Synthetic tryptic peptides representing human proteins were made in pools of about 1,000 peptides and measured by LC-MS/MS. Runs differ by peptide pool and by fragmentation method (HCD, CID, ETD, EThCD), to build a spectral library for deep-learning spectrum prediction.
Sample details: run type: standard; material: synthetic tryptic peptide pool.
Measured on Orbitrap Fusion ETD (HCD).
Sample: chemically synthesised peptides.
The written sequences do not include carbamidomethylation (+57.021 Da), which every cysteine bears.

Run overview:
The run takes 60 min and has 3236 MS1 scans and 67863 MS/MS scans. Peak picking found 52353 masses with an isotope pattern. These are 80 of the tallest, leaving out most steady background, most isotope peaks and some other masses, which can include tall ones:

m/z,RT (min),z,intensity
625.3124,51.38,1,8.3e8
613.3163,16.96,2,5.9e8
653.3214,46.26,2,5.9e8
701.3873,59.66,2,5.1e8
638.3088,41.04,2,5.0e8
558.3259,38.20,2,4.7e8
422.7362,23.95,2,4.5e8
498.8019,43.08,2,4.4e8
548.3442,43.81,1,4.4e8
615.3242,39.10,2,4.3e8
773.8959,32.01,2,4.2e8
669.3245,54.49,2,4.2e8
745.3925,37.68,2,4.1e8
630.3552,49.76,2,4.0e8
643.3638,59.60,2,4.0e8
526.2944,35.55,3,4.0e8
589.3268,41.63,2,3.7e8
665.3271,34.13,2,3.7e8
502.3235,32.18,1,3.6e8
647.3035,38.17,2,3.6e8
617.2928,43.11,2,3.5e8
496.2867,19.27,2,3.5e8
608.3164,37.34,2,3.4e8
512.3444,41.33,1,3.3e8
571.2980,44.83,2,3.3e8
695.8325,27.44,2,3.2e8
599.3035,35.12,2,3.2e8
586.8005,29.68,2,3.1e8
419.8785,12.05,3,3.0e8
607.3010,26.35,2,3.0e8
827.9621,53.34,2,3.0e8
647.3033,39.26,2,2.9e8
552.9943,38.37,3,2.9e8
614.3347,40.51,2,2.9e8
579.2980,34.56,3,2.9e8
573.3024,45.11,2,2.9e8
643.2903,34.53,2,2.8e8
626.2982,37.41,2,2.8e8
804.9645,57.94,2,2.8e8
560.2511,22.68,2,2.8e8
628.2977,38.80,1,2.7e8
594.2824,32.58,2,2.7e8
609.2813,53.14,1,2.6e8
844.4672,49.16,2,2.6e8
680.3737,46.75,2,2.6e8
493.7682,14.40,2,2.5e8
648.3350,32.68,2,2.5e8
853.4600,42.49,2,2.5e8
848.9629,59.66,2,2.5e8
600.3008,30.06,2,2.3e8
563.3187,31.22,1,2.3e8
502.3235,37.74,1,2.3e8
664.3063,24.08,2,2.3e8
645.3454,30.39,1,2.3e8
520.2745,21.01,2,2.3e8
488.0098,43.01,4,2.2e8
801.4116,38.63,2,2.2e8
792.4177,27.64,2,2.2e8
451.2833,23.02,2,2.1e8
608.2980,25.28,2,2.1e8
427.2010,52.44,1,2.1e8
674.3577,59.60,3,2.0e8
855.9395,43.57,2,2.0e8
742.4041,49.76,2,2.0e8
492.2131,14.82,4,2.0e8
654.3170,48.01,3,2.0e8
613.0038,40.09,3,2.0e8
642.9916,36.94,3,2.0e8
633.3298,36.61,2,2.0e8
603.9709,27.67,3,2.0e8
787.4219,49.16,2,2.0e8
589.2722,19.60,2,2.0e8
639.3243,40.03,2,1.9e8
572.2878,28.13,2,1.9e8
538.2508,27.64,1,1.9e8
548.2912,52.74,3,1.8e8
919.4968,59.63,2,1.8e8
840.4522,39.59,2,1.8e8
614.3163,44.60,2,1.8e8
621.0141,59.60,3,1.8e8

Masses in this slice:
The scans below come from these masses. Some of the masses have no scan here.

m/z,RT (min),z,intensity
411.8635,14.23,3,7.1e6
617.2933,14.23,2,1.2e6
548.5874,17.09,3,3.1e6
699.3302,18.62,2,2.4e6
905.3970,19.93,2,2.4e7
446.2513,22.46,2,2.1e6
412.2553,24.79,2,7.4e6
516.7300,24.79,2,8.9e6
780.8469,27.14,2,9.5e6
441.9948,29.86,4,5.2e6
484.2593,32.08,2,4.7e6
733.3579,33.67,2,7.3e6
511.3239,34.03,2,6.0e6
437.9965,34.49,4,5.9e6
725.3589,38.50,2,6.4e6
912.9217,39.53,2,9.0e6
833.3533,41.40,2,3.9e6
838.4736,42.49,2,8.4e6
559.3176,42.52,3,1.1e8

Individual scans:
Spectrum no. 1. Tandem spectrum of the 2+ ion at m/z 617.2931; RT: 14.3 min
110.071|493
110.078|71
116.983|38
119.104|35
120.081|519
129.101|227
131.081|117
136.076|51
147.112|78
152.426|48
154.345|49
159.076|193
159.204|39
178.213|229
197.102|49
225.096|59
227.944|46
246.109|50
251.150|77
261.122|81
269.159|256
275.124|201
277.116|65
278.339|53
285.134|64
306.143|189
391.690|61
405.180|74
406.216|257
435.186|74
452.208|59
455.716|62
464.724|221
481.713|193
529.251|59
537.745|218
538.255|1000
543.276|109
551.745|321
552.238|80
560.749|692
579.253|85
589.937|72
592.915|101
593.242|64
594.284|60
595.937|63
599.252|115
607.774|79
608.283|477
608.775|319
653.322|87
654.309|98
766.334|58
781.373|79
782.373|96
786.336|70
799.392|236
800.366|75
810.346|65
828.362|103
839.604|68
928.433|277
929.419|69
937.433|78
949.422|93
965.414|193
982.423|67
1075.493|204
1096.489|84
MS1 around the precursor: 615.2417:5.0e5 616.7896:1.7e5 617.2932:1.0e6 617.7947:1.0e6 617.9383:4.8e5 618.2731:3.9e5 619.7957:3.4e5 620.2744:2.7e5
Ranked matches: {"SAFEQQHHHL": "99%"}
Peak annotations: 110.071 (immonium H), 120.081 (immonium F), 131.081 (a2), 159.076 (b2), 251.150 (y2-H2O), 269.159 (y2), 275.124 (int(HH)), 277.116 (int(FE)), 306.143 (b3), 391.690 (y6-NH3++), 405.180 (int(FEQ)), 406.216 (y3), 435.186 (b4), 455.716 (y7-H2O++), 464.724 (y7++), 529.251 (y8-H2O++), 538.255 (y8++), 543.276 (y4), 551.745 (b9++), 552.238 (b9++ isotope), 608.283 (precursor-H2O++), 608.775 (precursor-NH3++), 654.309 (y5-NH3), 782.373 (y6-NH3), 799.392 (y6), 800.366 (a7), 810.346 (b7-H2O), 828.362 (b7), 928.433 (y7), 937.433 (a8), 965.414 (b8), 1075.493 (y8)

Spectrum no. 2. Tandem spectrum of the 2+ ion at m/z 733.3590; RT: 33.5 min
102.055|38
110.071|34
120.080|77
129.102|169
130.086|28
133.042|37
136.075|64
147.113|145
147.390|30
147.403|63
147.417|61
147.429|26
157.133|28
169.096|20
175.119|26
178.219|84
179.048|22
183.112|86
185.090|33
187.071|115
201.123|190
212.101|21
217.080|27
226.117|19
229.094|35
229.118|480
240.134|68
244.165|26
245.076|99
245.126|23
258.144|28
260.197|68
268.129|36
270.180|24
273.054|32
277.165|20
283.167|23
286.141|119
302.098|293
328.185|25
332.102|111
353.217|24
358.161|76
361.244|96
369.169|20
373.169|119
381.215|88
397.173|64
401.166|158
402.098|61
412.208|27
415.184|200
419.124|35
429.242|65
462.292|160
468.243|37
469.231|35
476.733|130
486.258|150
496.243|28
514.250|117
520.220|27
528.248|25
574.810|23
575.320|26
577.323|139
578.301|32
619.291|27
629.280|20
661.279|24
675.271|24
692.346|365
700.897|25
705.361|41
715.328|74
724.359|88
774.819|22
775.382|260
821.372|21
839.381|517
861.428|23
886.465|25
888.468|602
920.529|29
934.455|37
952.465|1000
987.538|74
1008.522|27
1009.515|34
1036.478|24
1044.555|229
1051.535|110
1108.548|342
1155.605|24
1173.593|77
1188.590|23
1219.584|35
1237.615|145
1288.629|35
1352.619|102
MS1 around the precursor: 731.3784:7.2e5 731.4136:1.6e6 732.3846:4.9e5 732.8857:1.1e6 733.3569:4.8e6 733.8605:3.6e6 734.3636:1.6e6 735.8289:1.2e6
Ranked matches: {"LDEGVLM(+15.99)DDTTLK": "99%"}
Peak annotations: 102.055 (immonium E), 129.102 (y1-H2O), 130.086 (y1-NH3), 147.113 (y1), 187.071 (int(EG)), 201.123 (a2), 217.080 (int(DT)), 229.118 (b2), 245.076 (int(DE)), 260.197 (y2), 268.129 (int(EGV-H2O)), 270.180 (int(GVL)), 286.141 (int(EGV)), 302.098 (int(DEG)), 358.161 (b3), 361.244 (y3), 397.173 (b4-H2O), 401.166 (int(DEGV)), 415.184 (b4), 462.292 (y4), 476.733 (y8++), 486.258 (a5), 496.243 (b5-H2O), 514.250 (b5), 577.323 (y5), 692.346 (y6), 724.359 (precursor-H2O++), 775.382 (y7-CH4SO), 821.372 (y7-H2O), 839.381 (y7), 888.468 (y8-CH4SO), 934.455 (y8-H2O), 952.465 (y8), 987.538 (y9-CH4SO), 1044.555 (y10-CH4SO), 1051.535 (y9), 1108.548 (y10), 1173.593 (y11-CH4SO), 1219.584 (y11-H2O), 1288.629 (y12-CH4SO), 1352.619 (y12)

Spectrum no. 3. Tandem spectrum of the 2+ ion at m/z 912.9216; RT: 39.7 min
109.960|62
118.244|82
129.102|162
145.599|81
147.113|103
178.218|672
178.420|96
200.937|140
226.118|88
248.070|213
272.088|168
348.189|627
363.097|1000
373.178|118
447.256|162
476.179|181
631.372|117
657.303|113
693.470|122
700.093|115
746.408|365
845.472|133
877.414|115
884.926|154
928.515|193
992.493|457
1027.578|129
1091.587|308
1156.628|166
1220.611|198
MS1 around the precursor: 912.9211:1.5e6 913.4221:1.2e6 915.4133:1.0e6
Ranked matches: {"SCDLEEVM(+15.99)VDALVSNK": "99%"}
Peak annotations: 129.102 (y1-H2O), 147.113 (y1), 248.070 (b2), 348.189 (y3), 363.097 (b3), 447.256 (y4), 476.179 (b4), 631.372 (y6), 746.408 (y7), 845.472 (y8), 928.515 (y9-CH4SO), 992.493 (y9), 1027.578 (y10-CH4SO), 1091.587 (y10), 1156.628 (y11-CH4SO), 1220.611 (y11)

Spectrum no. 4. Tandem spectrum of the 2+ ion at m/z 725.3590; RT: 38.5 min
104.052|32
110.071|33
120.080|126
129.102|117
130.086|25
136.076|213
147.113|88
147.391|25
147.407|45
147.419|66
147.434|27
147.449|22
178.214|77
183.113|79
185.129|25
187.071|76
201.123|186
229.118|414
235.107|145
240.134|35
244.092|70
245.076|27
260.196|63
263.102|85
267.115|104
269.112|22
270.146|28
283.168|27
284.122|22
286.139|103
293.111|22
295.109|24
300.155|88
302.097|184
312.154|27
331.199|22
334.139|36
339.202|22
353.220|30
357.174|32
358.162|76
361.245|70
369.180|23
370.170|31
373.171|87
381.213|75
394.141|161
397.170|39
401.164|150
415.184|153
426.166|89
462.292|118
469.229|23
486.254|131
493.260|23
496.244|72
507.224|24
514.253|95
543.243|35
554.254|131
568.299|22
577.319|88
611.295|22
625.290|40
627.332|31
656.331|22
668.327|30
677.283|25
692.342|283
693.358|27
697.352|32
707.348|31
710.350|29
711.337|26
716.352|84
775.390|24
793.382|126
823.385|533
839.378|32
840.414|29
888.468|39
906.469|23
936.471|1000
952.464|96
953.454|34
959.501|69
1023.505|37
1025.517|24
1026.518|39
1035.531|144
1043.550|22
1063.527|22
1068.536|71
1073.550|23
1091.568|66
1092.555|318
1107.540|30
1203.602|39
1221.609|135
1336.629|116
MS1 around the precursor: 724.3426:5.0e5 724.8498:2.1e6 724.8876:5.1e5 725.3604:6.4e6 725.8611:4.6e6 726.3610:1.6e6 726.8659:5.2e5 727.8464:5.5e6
Against scan 2, the neutral mass is about 16.00 Da lighter. Shared peaks include that scan's b4, b5, y1, y2, y3, y4, y5 and y6. Shifted by that mass: that scan's y7 to 823.385, y8 to 936.471, y9 to 1035.531, y10 to 1092.555, y12 to 1336.629.
Ranked matches: {"LDEGVLMDDTTLK": "99%"}
Peak annotations: 104.052 (immonium M), 129.102 (y1-H2O), 130.086 (y1-NH3), 147.113 (y1), 187.071 (int(EG)), 201.123 (a2), 229.118 (b2), 245.076 (int(DE)), 260.196 (y2), 286.139 (int(EGV)), 302.097 (int(DEG)), 358.162 (b3), 361.245 (y3), 397.170 (b4-H2O), 401.164 (int(DEGV)), 415.184 (b4), 462.292 (y4), 486.254 (a5), 496.244 (b5-H2O), 514.253 (b5), 577.319 (y5), 611.295 (y11++), 627.332 (b6), 692.342 (y6), 716.352 (precursor-H2O++), 823.385 (y7), 936.471 (y8), 1035.531 (y9), 1092.555 (y10), 1203.602 (y11-H2O), 1221.609 (y11), 1336.629 (y12)

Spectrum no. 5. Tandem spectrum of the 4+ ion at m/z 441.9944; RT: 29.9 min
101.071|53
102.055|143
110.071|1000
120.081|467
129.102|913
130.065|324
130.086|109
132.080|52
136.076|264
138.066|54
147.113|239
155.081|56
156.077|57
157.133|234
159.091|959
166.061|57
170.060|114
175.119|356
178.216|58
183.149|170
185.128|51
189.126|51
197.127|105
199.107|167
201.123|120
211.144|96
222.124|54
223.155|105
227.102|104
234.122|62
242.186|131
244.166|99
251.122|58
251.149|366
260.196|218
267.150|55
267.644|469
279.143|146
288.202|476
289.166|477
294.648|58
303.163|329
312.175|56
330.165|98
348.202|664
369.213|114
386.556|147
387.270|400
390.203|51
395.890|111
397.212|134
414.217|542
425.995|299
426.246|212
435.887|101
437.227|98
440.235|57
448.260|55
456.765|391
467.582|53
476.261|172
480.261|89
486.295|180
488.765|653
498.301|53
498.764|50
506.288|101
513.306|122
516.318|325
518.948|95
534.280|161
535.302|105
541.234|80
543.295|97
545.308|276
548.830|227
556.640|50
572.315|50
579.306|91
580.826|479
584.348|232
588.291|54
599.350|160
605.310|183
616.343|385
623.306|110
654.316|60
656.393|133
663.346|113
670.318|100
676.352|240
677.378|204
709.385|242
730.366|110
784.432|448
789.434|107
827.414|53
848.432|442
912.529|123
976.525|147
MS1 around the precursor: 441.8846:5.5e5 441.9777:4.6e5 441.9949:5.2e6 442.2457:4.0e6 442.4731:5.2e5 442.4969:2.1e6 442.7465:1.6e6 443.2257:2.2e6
Ranked matches: {"PLHWAAIKGQM(+15.99)EVIR": "99%"}
Peak annotations: 101.071 (immonium Q), 102.055 (immonium E), 110.071 (immonium H), 157.133 (int(AI-CO)), 159.091 (immonium W), 175.119 (y1), 183.149 (a2), 185.128 (int(AI)), 211.144 (b2), 223.155 (int(LH-CO)), 242.186 (int(IK)), 251.149 (int(LH)), 267.644 (b4++), 288.202 (y2), 303.163 (b5++), 348.202 (b3), 387.270 (y3), 425.995 (precursor-CH4SO++++), 426.246 (precursor-CH4SO++++ isotope), 437.227 (int(LHW)), 456.765 (y8-CH4SO++), 488.765 (y8++), 498.301 (y4-H2O), 506.288 (a4), 513.306 (y9-CH4SO++), 516.318 (y4), 518.948 (y13+++), 534.280 (b4), 543.295 (b10-NH3++), 545.308 (y9++), 548.830 (y10-CH4SO++), 556.640 (y14+++), 572.315 (y10-NH3++), 580.826 (y10++), 584.348 (y11-CH4SO++), 599.350 (y5-CH4SO), 605.310 (b5), 616.343 (y11++), 663.346 (y5), 676.352 (b6), 677.378 (y12-CH4SO++), 709.385 (y12++), 784.432 (y7-CH4SO), 789.434 (b7), 848.432 (y7), 912.529 (y8-CH4SO), 976.525 (y8)

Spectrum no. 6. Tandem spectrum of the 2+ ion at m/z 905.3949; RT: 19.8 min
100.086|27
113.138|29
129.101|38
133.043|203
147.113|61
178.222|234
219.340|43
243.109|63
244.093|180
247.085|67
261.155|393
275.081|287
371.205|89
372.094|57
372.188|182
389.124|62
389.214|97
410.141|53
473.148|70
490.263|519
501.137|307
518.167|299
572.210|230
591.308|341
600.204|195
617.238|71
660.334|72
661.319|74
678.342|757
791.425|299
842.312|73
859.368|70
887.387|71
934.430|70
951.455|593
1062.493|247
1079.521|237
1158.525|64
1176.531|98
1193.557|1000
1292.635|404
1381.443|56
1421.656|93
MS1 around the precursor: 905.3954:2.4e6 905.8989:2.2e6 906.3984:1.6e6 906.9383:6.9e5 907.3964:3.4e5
Ranked matches: {"GGCNEVNQCLSTTQNK": "99%"}
Peak annotations: 129.101 (y1-H2O), 133.043 (immonium C(cam)), 147.113 (y1), 243.109 (int(NQ)), 244.093 (int(NE)), 247.085 (a3), 261.155 (y2), 275.081 (b3), 371.205 (y3-H2O), 372.094 (b4-NH3), 372.188 (y3-NH3), 389.124 (b4), 389.214 (y3), 490.263 (y4), 501.137 (b5-NH3), 518.167 (b5), 591.308 (y5), 600.204 (b6-NH3), 617.238 (b6), 660.334 (y6-H2O), 661.319 (y6-NH3), 678.342 (y6), 791.425 (y7), 842.312 (b8-NH3), 934.430 (y8-NH3), 951.455 (y8), 1062.493 (y9-NH3), 1079.521 (y9), 1176.531 (y10-NH3), 1193.557 (y10), 1292.635 (y11), 1421.656 (y12)

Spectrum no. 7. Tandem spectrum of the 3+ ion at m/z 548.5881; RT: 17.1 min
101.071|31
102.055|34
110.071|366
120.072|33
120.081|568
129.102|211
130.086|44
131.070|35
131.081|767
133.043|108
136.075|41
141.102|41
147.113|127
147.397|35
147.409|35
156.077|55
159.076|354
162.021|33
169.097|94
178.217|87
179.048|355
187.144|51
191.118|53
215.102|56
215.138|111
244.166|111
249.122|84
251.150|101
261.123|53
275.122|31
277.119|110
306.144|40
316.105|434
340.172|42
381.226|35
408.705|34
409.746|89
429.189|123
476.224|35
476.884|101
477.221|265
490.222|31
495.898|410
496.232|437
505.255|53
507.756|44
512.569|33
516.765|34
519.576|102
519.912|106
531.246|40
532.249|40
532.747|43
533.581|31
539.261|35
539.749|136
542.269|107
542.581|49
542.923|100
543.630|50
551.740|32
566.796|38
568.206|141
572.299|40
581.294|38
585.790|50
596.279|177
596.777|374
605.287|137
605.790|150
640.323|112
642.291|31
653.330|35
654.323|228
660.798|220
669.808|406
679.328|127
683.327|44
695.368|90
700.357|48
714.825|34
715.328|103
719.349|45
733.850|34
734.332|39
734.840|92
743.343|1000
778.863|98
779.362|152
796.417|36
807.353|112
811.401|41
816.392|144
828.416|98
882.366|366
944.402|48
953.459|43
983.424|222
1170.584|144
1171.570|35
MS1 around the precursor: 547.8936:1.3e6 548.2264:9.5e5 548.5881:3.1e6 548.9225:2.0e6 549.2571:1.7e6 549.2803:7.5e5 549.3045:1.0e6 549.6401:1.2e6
Relative to scan 1, this peptide measures about 410.17 Da heavier. The peaks in common include that scan's b2, b3 and b9++. Shifted by that mass, divided by the ion's charge: that scan's y2 to 679.328 (y5 here), y3 to 816.392 (y6 here), y4 to 953.459 (y7 here), y7++ to 669.808 (y10++ here), y8++ to 743.343 (y11++ here).
Ranked matches: {"SAFEQQHHHLLHC": "99%"}
Peak annotations: 101.071 (immonium Q), 102.055 (immonium E), 110.071 (immonium H), 120.081 (immonium F), 131.081 (a2), 133.043 (immonium C(cam)), 159.076 (b2), 179.048 (y1), 215.102 (y3++), 249.122 (int(FE-CO)), 251.150 (int(HL)), 275.122 (int(HH)), 277.119 (int(FE)), 306.144 (b3), 316.105 (y2), 340.172 (y5++), 408.705 (y6++), 429.189 (y3), 477.221 (y7++), 495.898 (y11+++), 496.232 (y11+++ isotope), 519.576 (y12+++), 519.912 (y12+++ isotope), 531.246 (int(QQHH)), 532.747 (y8-NH3++), 542.269 (y4), 542.581 (precursor-H2O+++), 542.923 (precursor-NH3+++), 551.740 (b9++), 596.777 (y9-NH3++), 605.287 (y9++), 605.790 (y9++ isotope), 660.798 (y10-H2O++), 669.808 (y10++), 679.328 (y5), 734.332 (y11-H2O++), 734.840 (y11-NH3++), 743.343 (y11++), 778.863 (y12++), 779.362 (y12++ isotope), 816.392 (y6), 953.459 (y7)

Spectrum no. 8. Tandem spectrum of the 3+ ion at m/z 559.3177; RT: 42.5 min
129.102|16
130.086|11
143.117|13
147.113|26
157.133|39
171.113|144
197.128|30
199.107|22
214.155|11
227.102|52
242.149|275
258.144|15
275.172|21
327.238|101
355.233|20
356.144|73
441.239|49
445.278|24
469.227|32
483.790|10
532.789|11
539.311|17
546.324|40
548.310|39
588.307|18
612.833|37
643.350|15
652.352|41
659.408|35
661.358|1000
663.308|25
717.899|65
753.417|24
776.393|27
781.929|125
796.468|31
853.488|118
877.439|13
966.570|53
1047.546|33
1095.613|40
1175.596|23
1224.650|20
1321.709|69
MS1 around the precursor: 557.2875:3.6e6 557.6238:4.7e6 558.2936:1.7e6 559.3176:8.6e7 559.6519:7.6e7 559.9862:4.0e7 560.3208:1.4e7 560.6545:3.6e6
Ranked matches: {"IGAIPEEIGHLTGLQK": "99%"}
Peak annotations: 129.102 (y1-H2O), 130.086 (y1-NH3), 143.117 (a2), 147.113 (y1), 171.113 (b2), 199.107 (int(PE-CO)), 214.155 (a3), 227.102 (int(PE)), 242.149 (b3), 258.144 (y2-NH3), 275.172 (y2), 327.238 (a4), 355.233 (b4), 356.144 (int(PEE)), 445.278 (y4), 469.227 (int(IPEE)), 483.790 (y9++), 539.311 (y10-H2O++), 546.324 (y5), 548.310 (y10++), 612.833 (y11++), 652.352 (y12-H2O++), 659.408 (y6), 661.358 (y12++), 663.308 (int(PEEIGH)), 717.899 (y13++), 753.417 (y14++), 781.929 (y15++), 796.468 (y7), 853.488 (y8), 966.570 (y9), 1095.613 (y10), 1224.650 (y11), 1321.709 (y12)

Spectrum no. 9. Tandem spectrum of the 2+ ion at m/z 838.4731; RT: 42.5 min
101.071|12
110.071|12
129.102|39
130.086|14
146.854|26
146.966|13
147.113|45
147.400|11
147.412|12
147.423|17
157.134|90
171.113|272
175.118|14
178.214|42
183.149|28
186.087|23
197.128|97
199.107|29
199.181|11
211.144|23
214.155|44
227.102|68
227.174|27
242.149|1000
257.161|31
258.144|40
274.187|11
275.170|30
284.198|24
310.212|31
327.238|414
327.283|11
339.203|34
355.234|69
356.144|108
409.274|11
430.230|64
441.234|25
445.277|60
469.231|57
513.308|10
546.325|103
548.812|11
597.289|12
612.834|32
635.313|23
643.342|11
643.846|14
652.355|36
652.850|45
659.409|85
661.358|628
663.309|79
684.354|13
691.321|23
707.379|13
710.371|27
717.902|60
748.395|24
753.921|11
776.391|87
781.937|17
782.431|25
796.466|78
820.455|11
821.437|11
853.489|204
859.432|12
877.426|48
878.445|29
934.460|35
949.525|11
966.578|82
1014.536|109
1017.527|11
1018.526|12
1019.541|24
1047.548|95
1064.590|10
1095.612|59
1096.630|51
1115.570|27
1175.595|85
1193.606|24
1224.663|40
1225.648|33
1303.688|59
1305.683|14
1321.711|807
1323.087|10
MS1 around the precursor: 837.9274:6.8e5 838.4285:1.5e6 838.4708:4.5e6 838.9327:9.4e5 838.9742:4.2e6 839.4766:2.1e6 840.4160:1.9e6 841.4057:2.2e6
Same neutral mass as scan 8, in a different charge state and at about the same time. Recurring here: scan 8's y9, y10, y11, y11++, y12, y12++, y13++ and y15++.
Ranked matches: {"IGAIPEEIGHLTGLQK": "99%"}
Peak annotations: 101.071 (immonium Q), 110.071 (immonium H), 129.102 (y1-H2O), 130.086 (y1-NH3), 147.113 (y1), 171.113 (b2), 183.149 (int(IP-CO)), 199.107 (int(PE-CO)), 211.144 (int(IP)), 214.155 (a3), 227.102 (int(PE)), 242.149 (b3), 257.161 (y2-H2O), 258.144 (y2-NH3), 275.170 (y2), 327.238 (a4), 339.203 (int(GAIP)), 355.234 (b4), 356.144 (int(PEE)), 445.277 (y4), 469.231 (int(IPEE)), 546.325 (y5), 612.834 (y11++), 652.355 (y12-H2O++), 652.850 (y12-NH3++), 659.409 (y6), 661.358 (y12++), 663.309 (int(PEEIGH)), 710.371 (b7), 717.902 (y13++), 781.937 (y15++), 782.431 (y15++ isotope), 796.466 (y7), 853.489 (y8), 966.578 (y9), 1017.527 (b10), 1018.526 (b10 isotope), 1095.612 (y10), 1096.630 (y10 isotope), 1224.663 (y11), 1225.648 (y11 isotope), 1303.688 (y12-H2O), 1321.711 (y12)

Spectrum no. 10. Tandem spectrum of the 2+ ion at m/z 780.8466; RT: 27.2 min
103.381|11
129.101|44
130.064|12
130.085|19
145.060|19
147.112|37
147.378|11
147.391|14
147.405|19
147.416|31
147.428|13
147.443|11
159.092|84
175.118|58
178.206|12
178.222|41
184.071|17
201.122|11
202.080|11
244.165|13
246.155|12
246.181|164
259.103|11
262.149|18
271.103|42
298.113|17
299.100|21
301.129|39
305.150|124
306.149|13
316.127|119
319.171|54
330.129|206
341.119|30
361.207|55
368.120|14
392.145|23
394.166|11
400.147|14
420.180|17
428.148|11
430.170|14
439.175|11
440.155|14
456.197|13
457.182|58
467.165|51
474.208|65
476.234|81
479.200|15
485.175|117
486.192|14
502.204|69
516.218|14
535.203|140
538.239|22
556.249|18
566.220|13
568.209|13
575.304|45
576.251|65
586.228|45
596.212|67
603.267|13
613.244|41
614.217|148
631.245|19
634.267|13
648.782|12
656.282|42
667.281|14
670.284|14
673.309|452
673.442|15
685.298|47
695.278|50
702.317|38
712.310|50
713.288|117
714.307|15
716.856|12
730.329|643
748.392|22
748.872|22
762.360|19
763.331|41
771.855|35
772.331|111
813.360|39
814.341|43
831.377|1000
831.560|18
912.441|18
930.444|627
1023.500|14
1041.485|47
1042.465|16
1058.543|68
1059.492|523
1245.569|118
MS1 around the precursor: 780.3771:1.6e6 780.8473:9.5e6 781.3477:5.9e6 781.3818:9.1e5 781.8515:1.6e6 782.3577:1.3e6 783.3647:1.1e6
Ranked matches: {"GSGNWEVTGPPCGSR": "99%"}
Peak annotations: 145.060 (b2), 159.092 (immonium W), 175.118 (y1), 184.071 (b3-H2O), 201.122 (int(VT)), 202.080 (b3), 259.103 (int(SGN)), 262.149 (y2), 298.113 (b4-H2O), 299.100 (b4-NH3), 301.129 (int(NW)), 316.127 (b4), 319.171 (y3), 430.170 (int(NWE)), 474.208 (a5), 479.200 (y4), 485.175 (b5-NH3), 502.204 (b5), 576.251 (y5), 613.244 (b6-H2O), 614.217 (b6-NH3), 631.245 (b6), 656.282 (y6-NH3), 673.309 (y6), 702.317 (a7), 712.310 (b7-H2O), 713.288 (b7-NH3), 730.329 (b7), 771.855 (precursor-H2O++), 772.331 (precursor-NH3++), 813.360 (b8-H2O), 814.341 (b8-NH3), 831.377 (b8), 912.441 (y9-H2O), 930.444 (y9), 1041.485 (y10-H2O), 1042.465 (y10-NH3), 1059.492 (y10), 1245.569 (y11)

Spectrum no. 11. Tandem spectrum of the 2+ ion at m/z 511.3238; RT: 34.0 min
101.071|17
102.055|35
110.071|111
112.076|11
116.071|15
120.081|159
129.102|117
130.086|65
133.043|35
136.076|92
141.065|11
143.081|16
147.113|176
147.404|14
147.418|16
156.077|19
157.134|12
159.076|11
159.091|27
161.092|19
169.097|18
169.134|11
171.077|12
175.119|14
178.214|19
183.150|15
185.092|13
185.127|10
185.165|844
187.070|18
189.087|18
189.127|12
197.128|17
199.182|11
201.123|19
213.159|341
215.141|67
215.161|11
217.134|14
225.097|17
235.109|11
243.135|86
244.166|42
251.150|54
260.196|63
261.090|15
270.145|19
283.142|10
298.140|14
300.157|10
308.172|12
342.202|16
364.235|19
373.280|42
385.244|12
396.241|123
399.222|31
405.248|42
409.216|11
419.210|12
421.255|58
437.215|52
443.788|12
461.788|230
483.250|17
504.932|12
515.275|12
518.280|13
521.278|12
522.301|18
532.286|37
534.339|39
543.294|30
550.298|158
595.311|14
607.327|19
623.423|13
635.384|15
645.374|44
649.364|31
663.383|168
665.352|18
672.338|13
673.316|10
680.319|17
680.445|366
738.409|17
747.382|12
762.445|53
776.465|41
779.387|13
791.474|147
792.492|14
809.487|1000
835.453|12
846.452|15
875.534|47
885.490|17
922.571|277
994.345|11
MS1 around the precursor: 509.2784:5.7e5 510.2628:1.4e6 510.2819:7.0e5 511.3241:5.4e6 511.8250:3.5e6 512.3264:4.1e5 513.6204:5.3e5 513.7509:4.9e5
Ranked matches: {"VLEGIHLIK": "99%"}
Peak annotations: 102.055 (immonium E), 110.071 (immonium H), 129.102 (y1-H2O), 130.086 (y1-NH3), 147.113 (y1), 159.076 (int(EG-CO)), 185.165 (a2), 187.070 (int(EG)), 213.159 (b2), 215.141 (int(LE-CO)), 243.135 (int(LE)), 251.150 (int(IH)), 260.196 (y2), 300.157 (int(LEG)), 308.172 (int(GIH)), 342.202 (b3), 364.235 (int(IHL)), 373.280 (y3), 396.241 (y7-H2O++), 399.222 (b4), 405.248 (y7++), 421.255 (int(GIHL)), 437.215 (int(EGIH)), 461.788 (y8++), 623.423 (y5), 649.364 (b6), 680.445 (y6), 762.445 (b7), 791.474 (y7-H2O), 809.487 (y7), 875.534 (b8), 922.571 (y8)

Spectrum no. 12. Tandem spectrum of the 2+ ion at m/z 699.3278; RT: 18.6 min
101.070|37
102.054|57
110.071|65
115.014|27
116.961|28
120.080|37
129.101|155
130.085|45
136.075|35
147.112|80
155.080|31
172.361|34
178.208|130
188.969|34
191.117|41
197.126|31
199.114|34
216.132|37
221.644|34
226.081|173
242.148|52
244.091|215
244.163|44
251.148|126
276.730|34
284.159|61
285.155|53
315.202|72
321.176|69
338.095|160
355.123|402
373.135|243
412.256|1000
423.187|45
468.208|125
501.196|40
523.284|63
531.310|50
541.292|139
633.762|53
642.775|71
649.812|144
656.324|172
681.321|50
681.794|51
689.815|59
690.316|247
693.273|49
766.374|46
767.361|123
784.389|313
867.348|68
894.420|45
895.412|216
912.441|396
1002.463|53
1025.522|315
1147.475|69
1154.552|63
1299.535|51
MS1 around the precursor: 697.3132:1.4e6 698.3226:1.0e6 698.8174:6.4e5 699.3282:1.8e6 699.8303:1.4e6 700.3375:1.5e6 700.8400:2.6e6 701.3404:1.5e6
Ranked matches: {"ENELQQDEPPAK": "99%"}
Peak annotations: 101.070 (immonium Q), 102.054 (a1), 129.101 (y1-H2O), 130.085 (y1-NH3), 147.112 (y1), 226.081 (b2-H2O), 242.148 (int(LQ)), 244.091 (b2), 315.202 (y3), 355.123 (b3-H2O), 373.135 (b3), 412.256 (y4), 468.208 (b4-H2O), 501.196 (int(QQDE)), 523.284 (y5-H2O), 541.292 (y5), 656.324 (y6), 690.316 (precursor-H2O++), 766.374 (y7-H2O), 767.361 (y7-NH3), 784.389 (y7), 894.420 (y8-H2O), 895.412 (y8-NH3), 912.441 (y8), 1025.522 (y9), 1154.552 (y10)

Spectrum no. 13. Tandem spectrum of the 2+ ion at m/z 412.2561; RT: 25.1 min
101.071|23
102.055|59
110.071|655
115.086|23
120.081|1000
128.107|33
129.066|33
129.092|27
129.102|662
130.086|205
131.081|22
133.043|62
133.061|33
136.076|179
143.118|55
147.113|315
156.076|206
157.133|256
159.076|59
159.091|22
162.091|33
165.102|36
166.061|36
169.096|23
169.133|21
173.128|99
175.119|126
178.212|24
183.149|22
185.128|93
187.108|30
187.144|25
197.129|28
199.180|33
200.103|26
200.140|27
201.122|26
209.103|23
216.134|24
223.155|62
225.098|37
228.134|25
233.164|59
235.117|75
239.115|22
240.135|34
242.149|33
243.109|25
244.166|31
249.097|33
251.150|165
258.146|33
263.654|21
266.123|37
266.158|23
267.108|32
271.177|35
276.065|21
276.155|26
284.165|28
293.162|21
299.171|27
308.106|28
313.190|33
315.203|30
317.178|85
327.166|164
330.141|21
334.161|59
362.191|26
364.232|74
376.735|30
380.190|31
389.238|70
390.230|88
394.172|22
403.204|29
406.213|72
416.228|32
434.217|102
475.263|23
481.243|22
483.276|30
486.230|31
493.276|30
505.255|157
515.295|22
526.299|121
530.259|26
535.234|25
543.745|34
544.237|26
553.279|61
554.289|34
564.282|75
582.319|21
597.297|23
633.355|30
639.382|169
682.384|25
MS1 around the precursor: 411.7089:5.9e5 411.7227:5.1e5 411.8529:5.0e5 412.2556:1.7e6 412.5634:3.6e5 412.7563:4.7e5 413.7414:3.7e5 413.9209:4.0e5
Ranked matches: no reliable match

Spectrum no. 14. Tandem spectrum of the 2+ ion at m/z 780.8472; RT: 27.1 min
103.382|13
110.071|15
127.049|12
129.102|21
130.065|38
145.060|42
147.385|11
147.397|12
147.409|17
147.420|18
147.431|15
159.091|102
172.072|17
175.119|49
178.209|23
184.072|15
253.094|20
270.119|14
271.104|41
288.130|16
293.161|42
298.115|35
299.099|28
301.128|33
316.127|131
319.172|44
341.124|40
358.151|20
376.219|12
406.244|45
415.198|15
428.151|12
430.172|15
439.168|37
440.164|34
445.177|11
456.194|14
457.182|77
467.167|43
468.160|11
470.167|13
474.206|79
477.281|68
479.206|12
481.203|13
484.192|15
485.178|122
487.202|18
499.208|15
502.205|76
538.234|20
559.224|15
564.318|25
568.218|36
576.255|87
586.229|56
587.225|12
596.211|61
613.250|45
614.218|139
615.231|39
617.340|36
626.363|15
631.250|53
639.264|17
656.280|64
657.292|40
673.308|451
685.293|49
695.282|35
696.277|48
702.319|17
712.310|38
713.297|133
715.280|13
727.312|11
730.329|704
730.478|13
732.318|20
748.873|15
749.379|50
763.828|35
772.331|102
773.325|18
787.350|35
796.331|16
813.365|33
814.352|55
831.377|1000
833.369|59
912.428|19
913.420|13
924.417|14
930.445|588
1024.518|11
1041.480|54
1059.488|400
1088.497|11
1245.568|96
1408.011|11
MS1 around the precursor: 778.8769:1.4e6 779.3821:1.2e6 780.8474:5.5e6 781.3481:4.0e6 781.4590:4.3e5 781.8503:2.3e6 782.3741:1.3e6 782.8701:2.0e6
The same precursor as scan 10 and at about the same time. Recurring here: scan 10's y1, y3, y4, y5, y6, y9, y10 and y11.
Ranked matches: {"GSGNWEVTGPPCGSR": "99%"}
Peak annotations: 127.049 (b2-H2O), 145.060 (b2), 159.091 (immonium W), 172.072 (int(GN)), 175.119 (y1), 184.072 (b3-H2O), 288.130 (a4), 298.115 (b4-H2O), 299.099 (b4-NH3), 301.128 (int(NW)), 316.127 (b4), 319.172 (y3), 358.151 (int(GNW)), 415.198 (int(WEV)), 430.172 (int(NWE)), 445.177 (int(SGNW)), 474.206 (a5), 479.206 (y4), 484.192 (b5-H2O), 485.178 (b5-NH3), 502.205 (b5), 559.224 (y5-NH3), 576.255 (y5), 614.218 (b6-NH3), 615.231 (b6-NH3 isotope), 631.250 (b6), 656.280 (y6-NH3), 657.292 (y6-NH3 isotope), 673.308 (y6), 712.310 (b7-H2O), 713.297 (b7-NH3), 772.331 (precursor-NH3++), 912.428 (y9-H2O), 913.420 (y9-NH3), 930.445 (y9), 1041.480 (y10-H2O), 1059.488 (y10), 1245.568 (y11)

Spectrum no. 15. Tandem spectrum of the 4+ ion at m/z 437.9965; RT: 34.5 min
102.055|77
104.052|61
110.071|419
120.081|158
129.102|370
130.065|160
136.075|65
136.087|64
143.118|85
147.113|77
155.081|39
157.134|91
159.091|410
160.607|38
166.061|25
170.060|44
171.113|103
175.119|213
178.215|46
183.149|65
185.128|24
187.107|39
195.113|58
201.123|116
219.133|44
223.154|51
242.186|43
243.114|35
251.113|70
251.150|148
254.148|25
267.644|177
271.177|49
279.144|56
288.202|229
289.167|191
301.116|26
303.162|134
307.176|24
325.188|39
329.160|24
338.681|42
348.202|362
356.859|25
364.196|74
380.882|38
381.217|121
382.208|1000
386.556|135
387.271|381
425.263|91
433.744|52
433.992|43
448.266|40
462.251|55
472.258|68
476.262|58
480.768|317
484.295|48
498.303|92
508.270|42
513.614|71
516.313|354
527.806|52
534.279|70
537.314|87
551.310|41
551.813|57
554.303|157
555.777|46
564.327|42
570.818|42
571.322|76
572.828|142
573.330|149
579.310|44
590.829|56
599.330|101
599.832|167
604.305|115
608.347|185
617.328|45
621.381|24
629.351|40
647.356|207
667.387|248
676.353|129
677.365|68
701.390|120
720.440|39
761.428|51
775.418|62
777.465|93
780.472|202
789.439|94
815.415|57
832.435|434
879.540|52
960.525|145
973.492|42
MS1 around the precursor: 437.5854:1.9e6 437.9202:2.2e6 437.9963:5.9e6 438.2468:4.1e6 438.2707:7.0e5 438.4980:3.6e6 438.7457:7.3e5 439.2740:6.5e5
Against scan 5, the neutral mass is about 15.99 Da lighter. Recurring here: that scan's b4++, b5++, b6, b7, y1, y2, y3 and y4. Moved by the same mass, divided by the ion's charge: that scan's y5 to 647.356, y7 to 832.435, y8 to 960.525, y8++ to 480.768, y9++ to 537.314.
Ranked matches: {"PLHWAAIKGQMEVIR": "99%"}
Peak annotations: 102.055 (immonium E), 104.052 (immonium M), 110.071 (immonium H), 157.134 (int(AI-CO)), 159.091 (immonium W), 175.119 (y1), 183.149 (a2), 185.128 (int(AI)), 223.154 (int(LH-CO)), 242.186 (int(IK)), 251.150 (int(LH)), 267.644 (b4++), 271.177 (y2-NH3), 288.202 (y2), 303.162 (b5++), 329.160 (int(WAA)), 338.681 (b6++), 348.202 (b3), 387.271 (y3), 433.744 (precursor-NH3++++), 433.992 (precursor-NH3++++ isotope), 472.258 (y8-NH3++), 480.768 (y8++), 498.303 (y4-H2O), 508.270 (int(LHWA)), 513.614 (y13+++), 516.313 (y4), 534.279 (b4), 537.314 (y9++), 551.310 (y14+++), 551.813 (b10++), 572.828 (y10++), 573.330 (y10++ isotope), 599.832 (y11-NH3++), 608.347 (y11++), 617.328 (b11++), 629.351 (y5-H2O), 647.356 (y5), 676.353 (b6), 677.365 (b6 isotope), 701.390 (y12++), 775.418 (y6), 789.439 (b7), 815.415 (y7-NH3), 832.435 (y7), 960.525 (y8)

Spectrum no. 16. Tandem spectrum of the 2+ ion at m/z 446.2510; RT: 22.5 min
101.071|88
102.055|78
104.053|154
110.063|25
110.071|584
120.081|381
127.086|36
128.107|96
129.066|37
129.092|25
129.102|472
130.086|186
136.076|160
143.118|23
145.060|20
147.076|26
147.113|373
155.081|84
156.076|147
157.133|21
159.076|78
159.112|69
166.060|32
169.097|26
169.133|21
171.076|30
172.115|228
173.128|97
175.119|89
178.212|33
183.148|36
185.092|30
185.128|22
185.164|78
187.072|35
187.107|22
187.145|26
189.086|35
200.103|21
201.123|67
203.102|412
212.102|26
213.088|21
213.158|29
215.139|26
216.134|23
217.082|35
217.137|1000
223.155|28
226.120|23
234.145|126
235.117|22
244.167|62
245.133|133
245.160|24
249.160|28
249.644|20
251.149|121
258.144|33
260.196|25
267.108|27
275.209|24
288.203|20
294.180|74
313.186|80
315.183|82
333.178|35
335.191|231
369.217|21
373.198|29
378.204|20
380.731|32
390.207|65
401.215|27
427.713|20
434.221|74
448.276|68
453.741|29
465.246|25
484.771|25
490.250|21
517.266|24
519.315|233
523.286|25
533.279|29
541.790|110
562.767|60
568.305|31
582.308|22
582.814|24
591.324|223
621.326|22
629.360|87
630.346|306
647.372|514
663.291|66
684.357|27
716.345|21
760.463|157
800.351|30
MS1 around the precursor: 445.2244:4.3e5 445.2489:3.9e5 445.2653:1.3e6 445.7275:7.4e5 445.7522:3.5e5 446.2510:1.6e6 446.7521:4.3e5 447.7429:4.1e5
Ranked matches: {"MIQAITSK": "99%"}
Peak annotations: 101.071 (immonium Q), 104.053 (immonium M), 129.102 (y1-H2O), 130.086 (y1-NH3), 147.113 (y1), 157.133 (int(AI-CO)), 171.076 (int(TS-H2O)), 185.128 (int(AI)), 187.145 (int(IT-CO)), 189.086 (int(TS)), 200.103 (int(QA)), 215.139 (int(IT)), 216.134 (y2-H2O), 217.137 (a2), 234.145 (y2), 245.133 (b2), 313.186 (int(IQA)), 315.183 (y6-H2O++), 335.191 (y3), 380.731 (y7++), 448.276 (y4), 519.315 (y5), 629.360 (y6-H2O), 630.346 (y6-NH3), 647.372 (y6), 760.463 (y7)

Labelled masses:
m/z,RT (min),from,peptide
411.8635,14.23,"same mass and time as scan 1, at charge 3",SAFEQQHHHL
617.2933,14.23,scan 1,SAFEQQHHHL
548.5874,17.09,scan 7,SAFEQQHHHLLHC
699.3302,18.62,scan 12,ENELQQDEPPAK
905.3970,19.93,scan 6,GGCNEVNQCLSTTQNK
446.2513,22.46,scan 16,MIQAITSK
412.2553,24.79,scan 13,unknown
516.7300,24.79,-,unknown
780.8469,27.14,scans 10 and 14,GSGNWEVTGPPCGSR
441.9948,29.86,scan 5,PLHWAAIKGQM(+15.99)EVIR
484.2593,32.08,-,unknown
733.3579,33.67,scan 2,LDEGVLM(+15.99)DDTTLK
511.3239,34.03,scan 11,VLEGIHLIK
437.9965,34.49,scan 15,PLHWAAIKGQMEVIR
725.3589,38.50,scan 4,LDEGVLMDDTTLK
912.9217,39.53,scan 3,SCDLEEVM(+15.99)VDALVSNK
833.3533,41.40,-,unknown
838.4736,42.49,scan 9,IGAIPEEIGHLTGLQK
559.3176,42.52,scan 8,IGAIPEEIGHLTGLQK